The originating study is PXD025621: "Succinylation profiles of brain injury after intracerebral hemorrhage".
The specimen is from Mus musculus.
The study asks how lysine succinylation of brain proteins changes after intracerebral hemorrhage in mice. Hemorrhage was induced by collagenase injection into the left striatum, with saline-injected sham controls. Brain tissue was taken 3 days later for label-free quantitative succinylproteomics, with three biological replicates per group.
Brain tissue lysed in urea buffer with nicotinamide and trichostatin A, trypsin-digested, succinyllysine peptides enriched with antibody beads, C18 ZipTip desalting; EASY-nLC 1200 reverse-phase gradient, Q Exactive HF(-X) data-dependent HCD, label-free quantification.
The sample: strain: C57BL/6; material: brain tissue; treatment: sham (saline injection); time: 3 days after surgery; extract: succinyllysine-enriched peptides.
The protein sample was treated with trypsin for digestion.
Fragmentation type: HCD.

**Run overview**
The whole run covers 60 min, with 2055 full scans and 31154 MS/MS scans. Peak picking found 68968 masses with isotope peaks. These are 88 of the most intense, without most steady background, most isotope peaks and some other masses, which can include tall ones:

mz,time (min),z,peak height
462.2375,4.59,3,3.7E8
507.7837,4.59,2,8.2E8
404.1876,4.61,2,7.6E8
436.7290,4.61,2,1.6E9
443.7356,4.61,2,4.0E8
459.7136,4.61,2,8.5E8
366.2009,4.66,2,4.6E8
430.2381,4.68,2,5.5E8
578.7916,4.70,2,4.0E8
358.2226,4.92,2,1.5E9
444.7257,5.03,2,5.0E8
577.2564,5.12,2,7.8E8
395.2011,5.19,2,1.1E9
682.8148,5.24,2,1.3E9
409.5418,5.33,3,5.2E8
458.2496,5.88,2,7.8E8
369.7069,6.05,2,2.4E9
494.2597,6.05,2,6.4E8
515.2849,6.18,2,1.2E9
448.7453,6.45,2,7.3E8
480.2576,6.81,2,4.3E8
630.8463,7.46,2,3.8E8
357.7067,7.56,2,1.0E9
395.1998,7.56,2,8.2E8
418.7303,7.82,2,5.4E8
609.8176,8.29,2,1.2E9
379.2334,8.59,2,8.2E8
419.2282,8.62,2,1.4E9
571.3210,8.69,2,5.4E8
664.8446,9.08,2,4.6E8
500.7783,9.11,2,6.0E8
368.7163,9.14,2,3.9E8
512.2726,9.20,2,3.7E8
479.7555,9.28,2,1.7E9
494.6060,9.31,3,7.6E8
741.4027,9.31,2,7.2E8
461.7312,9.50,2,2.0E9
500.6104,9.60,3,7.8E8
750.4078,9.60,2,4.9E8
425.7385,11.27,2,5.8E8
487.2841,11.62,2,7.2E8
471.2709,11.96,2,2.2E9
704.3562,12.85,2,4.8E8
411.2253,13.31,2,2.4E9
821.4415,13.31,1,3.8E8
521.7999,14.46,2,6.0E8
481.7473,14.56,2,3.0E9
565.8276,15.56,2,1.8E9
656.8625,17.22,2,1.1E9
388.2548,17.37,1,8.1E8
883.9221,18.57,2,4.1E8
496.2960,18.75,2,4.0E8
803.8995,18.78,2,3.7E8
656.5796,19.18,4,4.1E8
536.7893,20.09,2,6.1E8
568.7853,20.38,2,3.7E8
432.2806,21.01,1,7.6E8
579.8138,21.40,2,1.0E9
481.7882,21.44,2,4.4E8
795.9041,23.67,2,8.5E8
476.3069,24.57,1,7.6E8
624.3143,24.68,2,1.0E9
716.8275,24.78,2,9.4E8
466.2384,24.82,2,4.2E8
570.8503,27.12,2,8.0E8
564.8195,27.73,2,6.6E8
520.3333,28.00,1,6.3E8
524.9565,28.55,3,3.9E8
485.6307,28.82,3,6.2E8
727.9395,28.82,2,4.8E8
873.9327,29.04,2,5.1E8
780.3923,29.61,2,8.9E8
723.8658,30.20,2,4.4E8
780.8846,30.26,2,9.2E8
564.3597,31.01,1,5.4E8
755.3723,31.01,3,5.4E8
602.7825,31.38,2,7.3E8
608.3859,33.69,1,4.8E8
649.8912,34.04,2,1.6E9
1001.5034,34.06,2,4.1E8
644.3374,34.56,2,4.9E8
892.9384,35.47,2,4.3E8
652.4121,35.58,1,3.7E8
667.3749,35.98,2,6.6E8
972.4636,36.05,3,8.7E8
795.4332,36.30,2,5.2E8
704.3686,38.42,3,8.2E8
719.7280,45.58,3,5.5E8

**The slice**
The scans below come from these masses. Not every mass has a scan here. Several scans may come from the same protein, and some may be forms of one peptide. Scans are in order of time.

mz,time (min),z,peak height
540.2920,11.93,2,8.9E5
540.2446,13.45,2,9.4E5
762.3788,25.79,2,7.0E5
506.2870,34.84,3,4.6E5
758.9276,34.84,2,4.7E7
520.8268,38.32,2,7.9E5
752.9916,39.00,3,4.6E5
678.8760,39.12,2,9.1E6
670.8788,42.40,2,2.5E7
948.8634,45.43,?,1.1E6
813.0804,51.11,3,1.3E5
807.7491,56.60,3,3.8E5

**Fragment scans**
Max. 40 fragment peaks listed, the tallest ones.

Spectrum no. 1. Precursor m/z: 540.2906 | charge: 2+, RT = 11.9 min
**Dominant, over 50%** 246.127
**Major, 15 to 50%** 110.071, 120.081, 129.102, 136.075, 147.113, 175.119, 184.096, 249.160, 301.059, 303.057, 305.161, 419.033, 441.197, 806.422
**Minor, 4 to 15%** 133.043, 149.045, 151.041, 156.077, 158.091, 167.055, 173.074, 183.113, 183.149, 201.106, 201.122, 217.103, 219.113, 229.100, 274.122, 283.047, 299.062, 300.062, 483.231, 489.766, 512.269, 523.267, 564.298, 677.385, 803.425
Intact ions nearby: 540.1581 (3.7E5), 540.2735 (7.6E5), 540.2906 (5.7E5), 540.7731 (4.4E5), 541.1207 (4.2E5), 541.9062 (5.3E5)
Peptide call: IYAGTGALEGK, probability 50%
From: Synaptojanin-1 (Synj1, Q8CHC4), if the peptide is right
Explained peaks:
y1+ +K: 147.113
y9+: 803.425
y1-H2O+: 129.102
a2+: 249.160
imm(Y): 136.075

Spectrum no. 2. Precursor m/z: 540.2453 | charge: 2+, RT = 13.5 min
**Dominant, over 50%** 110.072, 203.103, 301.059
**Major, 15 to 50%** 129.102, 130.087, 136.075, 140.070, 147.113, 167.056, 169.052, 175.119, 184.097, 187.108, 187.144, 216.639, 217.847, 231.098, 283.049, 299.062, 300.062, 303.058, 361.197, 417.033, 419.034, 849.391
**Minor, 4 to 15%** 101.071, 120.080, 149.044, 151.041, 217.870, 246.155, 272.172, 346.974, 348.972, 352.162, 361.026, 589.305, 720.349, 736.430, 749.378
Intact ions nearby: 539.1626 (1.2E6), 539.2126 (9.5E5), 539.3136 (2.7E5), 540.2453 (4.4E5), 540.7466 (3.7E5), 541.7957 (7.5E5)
Peptide call: TEEMK(+100.02)WR, probability 99%
From: Prostaglandin E synthase 2 (Ptges2, Q8BWM0)
Explained peaks:
y1+ +R: 175.119
y2+ +W: 361.197
y3+ +K(+100.02): 589.305
y4+ +M: 720.349
y5+ +E: 849.391
b2+ +TE: 231.098
y4-NH3++: 352.162
a2+: 203.103

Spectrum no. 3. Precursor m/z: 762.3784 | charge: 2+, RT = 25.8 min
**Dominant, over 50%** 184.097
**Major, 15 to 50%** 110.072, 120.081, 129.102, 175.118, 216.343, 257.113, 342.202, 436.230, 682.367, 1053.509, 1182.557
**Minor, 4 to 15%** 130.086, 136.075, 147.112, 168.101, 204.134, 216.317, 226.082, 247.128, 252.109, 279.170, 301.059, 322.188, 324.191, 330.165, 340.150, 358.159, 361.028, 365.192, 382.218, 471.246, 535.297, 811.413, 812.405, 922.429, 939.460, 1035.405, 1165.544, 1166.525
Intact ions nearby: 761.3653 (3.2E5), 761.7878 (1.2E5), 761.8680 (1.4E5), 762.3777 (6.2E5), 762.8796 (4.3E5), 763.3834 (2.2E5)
Peptide call: LK(+100.02)ENQEFVNFR, probability 99%
From: Protein NipSnap homolog 2 (Nipsnap2, O55126)
Explained peaks:
y1+ +R: 175.118
y2+ +F: 322.188
y3+ +N: 436.230
y4+ +V: 535.297
y5+ +F: 682.367
y6+ +E: 811.413
y7+ +Q: 939.460
y8+ +N: 1053.509
y9+ +E: 1182.557
b2+ +LK(+100.02): 342.202
b3+ +E: 471.246
y7-NH3+: 922.429
y9-NH3+: 1165.544
b2-H2O+: 324.191
K(+100.02)E-CO internal: 330.165
K(+100.02)E-H2O internal: 340.150
K(+100.02)E internal: 358.159
imm(F): 120.081

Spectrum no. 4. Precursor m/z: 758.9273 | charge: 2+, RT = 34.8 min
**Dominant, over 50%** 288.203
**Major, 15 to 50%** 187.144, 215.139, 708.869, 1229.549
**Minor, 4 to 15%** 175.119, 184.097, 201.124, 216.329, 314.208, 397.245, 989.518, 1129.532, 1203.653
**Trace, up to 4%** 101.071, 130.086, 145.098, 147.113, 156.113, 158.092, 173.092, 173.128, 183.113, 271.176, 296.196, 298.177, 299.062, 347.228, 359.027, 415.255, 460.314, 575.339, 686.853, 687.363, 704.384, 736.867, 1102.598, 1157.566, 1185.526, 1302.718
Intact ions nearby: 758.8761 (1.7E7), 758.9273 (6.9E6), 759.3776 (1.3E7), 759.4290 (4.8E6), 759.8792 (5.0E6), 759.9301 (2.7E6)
Peptide call: TLVTLGK(+100.02)EDLSIK, probability 99%
From: [Pyruvate dehydrogenase (acetyl-transferring)] kinase isozyme 3, mitochondrial (Pdk3, Q922H2)
Explained peaks:
y1+ +K: 147.113
y3+ +SI: 347.228
y4+ +L: 460.314
y5+ +D: 575.339
y6+ +E: 704.384
y8+ +GK(+100.02): 989.518
y9+ +L: 1102.598
y10+ +T: 1203.653
y11+ +V: 1302.718
b2+ +TL: 215.139
b3+ +V: 314.208
b4+ +T: 415.255
y1-NH3+: 130.086
y6-NH3+: 687.363
b3-H2O+: 296.196
b4-H2O+: 397.245
a2+: 187.144

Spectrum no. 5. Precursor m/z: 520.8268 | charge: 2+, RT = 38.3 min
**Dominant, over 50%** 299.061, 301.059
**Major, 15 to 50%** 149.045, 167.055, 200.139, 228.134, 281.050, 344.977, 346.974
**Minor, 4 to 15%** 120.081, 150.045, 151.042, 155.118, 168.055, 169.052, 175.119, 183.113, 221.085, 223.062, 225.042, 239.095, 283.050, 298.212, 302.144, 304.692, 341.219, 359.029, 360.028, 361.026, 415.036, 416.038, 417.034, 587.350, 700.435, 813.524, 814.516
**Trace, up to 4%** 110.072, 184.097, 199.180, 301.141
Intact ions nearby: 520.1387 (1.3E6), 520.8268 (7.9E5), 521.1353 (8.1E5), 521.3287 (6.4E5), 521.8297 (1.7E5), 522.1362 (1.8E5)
Peptide call: NIIIALIDR, probability 65%
From: Vacuolar protein sorting-associated protein 35 (Vps35, Q9EQH3), if the peptide is right
Explained peaks:
y1+ +R: 175.119
y5+: 587.350
y6+ +I: 700.435
y7+ +I: 813.524
b2+ +NI: 228.134
b3+ +I: 341.219
a2+: 200.139

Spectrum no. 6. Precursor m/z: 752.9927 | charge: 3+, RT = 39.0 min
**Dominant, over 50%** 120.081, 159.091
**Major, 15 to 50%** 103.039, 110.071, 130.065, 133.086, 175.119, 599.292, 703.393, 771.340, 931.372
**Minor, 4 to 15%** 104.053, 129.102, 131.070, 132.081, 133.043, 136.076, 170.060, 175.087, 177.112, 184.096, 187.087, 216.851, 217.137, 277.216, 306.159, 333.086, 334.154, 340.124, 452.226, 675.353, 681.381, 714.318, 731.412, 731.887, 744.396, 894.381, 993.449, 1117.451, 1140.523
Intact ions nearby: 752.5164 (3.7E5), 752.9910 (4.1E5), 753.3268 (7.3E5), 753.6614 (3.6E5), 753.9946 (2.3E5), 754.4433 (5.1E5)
Peptide call: MLFSHDYVFWC(+57.02)GDFNYR, probability 99%
From: Synaptojanin-1 (Synj1, Q8CHC4)
Explained peaks:
y1+ +R: 175.119
y3+ +NY: 452.226
y4+ +F: 599.292
y5+ +D: 714.318
y6+ +G: 771.340
y7+ +C(+57.02): 931.372
y8+ +W: 1117.451
b7+: 894.381
b8+ +V: 993.449
b9+ +F: 1140.523
a2+: 217.137
FW-CO internal: 306.159
C(+57.02)GD internal: 333.086
FW internal: 334.154
SHD internal: 340.124
imm(M): 104.053
imm(H): 110.071
imm(F): 120.081
imm(C(cam)): 133.043
imm(Y): 136.076
imm(W): 159.091

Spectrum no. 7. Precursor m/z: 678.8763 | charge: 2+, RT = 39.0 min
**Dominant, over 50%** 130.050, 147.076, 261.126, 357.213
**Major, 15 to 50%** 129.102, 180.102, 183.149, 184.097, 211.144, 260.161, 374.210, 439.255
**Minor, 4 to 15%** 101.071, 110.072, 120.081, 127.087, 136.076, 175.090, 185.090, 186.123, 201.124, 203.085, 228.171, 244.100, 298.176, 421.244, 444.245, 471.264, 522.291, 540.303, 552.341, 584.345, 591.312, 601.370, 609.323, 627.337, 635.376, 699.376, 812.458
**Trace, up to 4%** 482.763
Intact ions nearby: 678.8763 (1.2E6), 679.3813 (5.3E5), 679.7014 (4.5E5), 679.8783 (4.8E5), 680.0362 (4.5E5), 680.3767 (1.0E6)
Peptide call: IM(+15.99)IPLK(+100.02)TSPLQ, probability 99%
From: Protein NipSnap homolog 2 (Nipsnap2, O55126)
Explained peaks:
y1+ +Q: 147.076
y2+ +L: 260.161
y3+ +P: 357.213
y4+ +S: 444.245
b2+ +IM(+15.99): 261.126
b3+ +I: 374.210
b4+ +P: 471.264
b5+ +L: 584.345
b6+ +K(+100.02): 812.458
y1-NH3+: 130.050
IP-CO internal: 183.149
SP internal: 185.090
IP internal: 211.144
SPL internal: 298.176
PLK(+100.02) internal: 439.255
PLK(+100.02)T internal: 540.303
IPLK(+100.02) internal: 552.341
PLK(+100.02)TS internal: 627.337
imm(Q): 101.071

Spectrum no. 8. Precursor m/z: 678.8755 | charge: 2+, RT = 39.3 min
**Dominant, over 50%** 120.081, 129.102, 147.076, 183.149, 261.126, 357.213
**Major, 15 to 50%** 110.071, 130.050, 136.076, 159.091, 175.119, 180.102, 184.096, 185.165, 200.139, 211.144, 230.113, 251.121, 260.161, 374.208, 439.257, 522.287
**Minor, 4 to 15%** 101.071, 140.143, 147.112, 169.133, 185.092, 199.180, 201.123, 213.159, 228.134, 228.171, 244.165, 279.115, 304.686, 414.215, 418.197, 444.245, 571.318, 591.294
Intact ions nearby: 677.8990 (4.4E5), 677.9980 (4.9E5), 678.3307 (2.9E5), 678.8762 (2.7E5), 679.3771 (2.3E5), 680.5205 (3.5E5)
Same precursor as scan 7 and at about the same time. Shared peaks include that scan's b2+, b3+, y1+, y2+, y3+ and y4+.
Peptide call: IM(+15.99)IPLK(+100.02)TSPLQ, probability 99%
From: Protein NipSnap homolog 2 (Nipsnap2, O55126)
Explained peaks:
y1+ +Q: 147.076
y2+ +L: 260.161
y3+ +P: 357.213
y4+ +S: 444.245
b2+ +IM(+15.99): 261.126
b3+ +I: 374.208
y1-NH3+: 130.050
PLK(+100.02) internal: 439.257
imm(Q): 101.071

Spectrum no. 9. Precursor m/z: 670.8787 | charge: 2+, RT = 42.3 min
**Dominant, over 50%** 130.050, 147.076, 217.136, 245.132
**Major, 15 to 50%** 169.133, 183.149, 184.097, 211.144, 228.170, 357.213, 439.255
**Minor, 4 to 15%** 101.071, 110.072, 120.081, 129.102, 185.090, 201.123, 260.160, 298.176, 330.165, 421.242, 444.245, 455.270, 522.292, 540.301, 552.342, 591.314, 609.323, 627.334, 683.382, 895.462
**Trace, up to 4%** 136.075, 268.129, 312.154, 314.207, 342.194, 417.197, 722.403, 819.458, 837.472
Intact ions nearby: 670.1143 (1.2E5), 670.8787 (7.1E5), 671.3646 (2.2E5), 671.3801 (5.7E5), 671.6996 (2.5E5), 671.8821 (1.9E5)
Relative to scan 8, this peptide measures about 15.99 Da lighter. Shared peaks include scan 8's y1+, y2+, y3+ and y4+. Shifted by that mass: that scan's b2+ to 245.132.
Peptide call: IMIPLK(+100.02)TSPLQ, probability 99%
From: Protein NipSnap homolog 2 (Nipsnap2, O55126)
Explained peaks:
y1+ +Q: 147.076
y2+ +L: 260.160
y3+ +P: 357.213
y4+ +S: 444.245
b2+ +IM: 245.132
b4+ +IP: 455.270
y1-NH3+: 130.050
y9-NH3++: 540.301
a2+: 217.136
IP-CO internal: 183.149
SP internal: 185.090
IP internal: 211.144
SPL internal: 298.176
K(+100.02)T-H2O internal: 312.154
K(+100.02)T internal: 330.165
K(+100.02)TS internal: 417.197
PLK(+100.02) internal: 439.255
IPLK(+100.02) internal: 552.342
PLK(+100.02)TS internal: 627.334
imm(Q): 101.071

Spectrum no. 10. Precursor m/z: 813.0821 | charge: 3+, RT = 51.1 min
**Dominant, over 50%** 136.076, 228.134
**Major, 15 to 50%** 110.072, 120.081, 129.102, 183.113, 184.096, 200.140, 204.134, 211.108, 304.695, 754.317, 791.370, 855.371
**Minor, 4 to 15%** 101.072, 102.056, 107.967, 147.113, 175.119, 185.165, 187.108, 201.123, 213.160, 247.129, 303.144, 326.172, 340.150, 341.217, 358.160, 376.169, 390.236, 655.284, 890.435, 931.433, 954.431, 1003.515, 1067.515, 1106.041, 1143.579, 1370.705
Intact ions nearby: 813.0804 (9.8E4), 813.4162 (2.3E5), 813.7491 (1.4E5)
Peptide call: LNLGDTMLHYLVLVTGC(+57.02)M(+15.99)SVGK, probability 90%
From: Synaptojanin-1 (Synj1, Q8CHC4)
Explained peaks:
y1+ +K: 147.113
y2+ +G: 204.134
y4+ +SV: 390.236
y7+ +GC(+57.02)M(+15.99): 754.317
y8+ +T: 855.371
y9+ +V: 954.431
y10+ +L: 1067.515
b2+ +LN: 228.134
b3+ +L: 341.217
b12+: 1370.705
y1-H2O+: 129.102
y2-NH3+: 187.108
y6-H2O++: 340.150
y8-CH4SO+: 791.370
y9-CH4SO+: 890.435
y10-CH4SO+: 1003.515
b2-NH3+: 211.108
a2+: 200.140
VT-H2O internal: 183.113
LV-CO internal: 185.165
VT internal: 201.123
LV internal: 213.160
imm(H): 110.072
imm(Y): 136.076

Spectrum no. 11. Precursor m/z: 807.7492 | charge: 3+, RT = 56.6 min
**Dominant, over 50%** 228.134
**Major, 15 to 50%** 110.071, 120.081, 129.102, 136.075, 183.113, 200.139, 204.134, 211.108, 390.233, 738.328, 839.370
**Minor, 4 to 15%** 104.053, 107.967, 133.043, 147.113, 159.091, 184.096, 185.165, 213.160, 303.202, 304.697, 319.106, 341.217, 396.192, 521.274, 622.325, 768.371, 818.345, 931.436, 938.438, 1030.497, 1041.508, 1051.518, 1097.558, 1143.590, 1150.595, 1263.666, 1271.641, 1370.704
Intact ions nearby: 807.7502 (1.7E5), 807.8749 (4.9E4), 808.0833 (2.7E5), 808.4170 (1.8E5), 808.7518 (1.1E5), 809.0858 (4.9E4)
Compared with scan 10, this peptide measures about 16.00 Da lighter. Recurring here: that scan's b2+, b3+, b12+, y1+, y2+ and y4+. Moved by the same mass: scan 10's y7+ to 738.328, y8+ to 839.370, y9+ to 938.438, y10+ to 1051.518.
Peptide call: LNLGDTMLHYLVLVTGC(+57.02)MSVGK, probability 99%
From: Synaptojanin-1 (Synj1, Q8CHC4)
Explained peaks:
y1+ +K: 147.113
y2+ +G: 204.134
y3+ +V: 303.202
y4+ +S: 390.233
y5+ +M: 521.274
y7+ +GC(+57.02): 738.328
y8+ +T: 839.370
y9+ +V: 938.438
y10+ +L: 1051.518
y11+ +V: 1150.595
y12+ +L: 1263.666
y20++: 1097.558
b2+ +LN: 228.134
b3+ +L: 341.217
b11+: 1271.641
b12+ +V: 1370.704
y1-H2O+: 129.102
b2-NH3+: 211.108
a2+: 200.139
LV-CO internal: 185.165
LV internal: 213.160
TGC(+57.02) internal: 319.106
imm(M): 104.053
imm(H): 110.071
imm(C(cam)): 133.043
imm(Y): 136.075

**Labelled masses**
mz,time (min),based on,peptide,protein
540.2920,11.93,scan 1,IYAGTGALEGK (only a guess),"Synj1, if the peptide is right"
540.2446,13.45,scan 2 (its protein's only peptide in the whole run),TEEMK(+100.02)WR,Ptges2 (rests on one peptide)
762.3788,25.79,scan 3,LK(+100.02)ENQEFVNFR,Nipsnap2
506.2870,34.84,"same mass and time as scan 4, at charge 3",TLVTLGK(+100.02)EDLSIK,Pdk3
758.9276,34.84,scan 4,TLVTLGK(+100.02)EDLSIK,Pdk3
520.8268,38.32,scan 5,NIIIALIDR (uncertain),"Vps35, if the peptide is right"
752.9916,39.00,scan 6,MLFSHDYVFWC(+57.02)GDFNYR,Synj1
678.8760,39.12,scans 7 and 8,IM(+15.99)IPLK(+100.02)TSPLQ,Nipsnap2
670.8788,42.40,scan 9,IMIPLK(+100.02)TSPLQ,Nipsnap2
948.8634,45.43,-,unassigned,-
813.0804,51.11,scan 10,LNLGDTMLHYLVLVTGC(+57.02)M(+15.99)SVGK,Synj1
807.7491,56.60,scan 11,LNLGDTMLHYLVLVTGC(+57.02)MSVGK,Synj1

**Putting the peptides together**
- Scans 3, 7, 8 and 9: 2 peptides of Protein NipSnap homolog 2 (Nipsnap2, O55126). These scans cover residues 139-149 and 271-281 of its 281 residues.
- Scans 6, 10 and 11: 2 peptides of Synaptojanin-1 (Synj1, Q8CHC4). These scans cover residues 68-89 and 718-734 of its 1574 residues. Scan 1 may belong here too.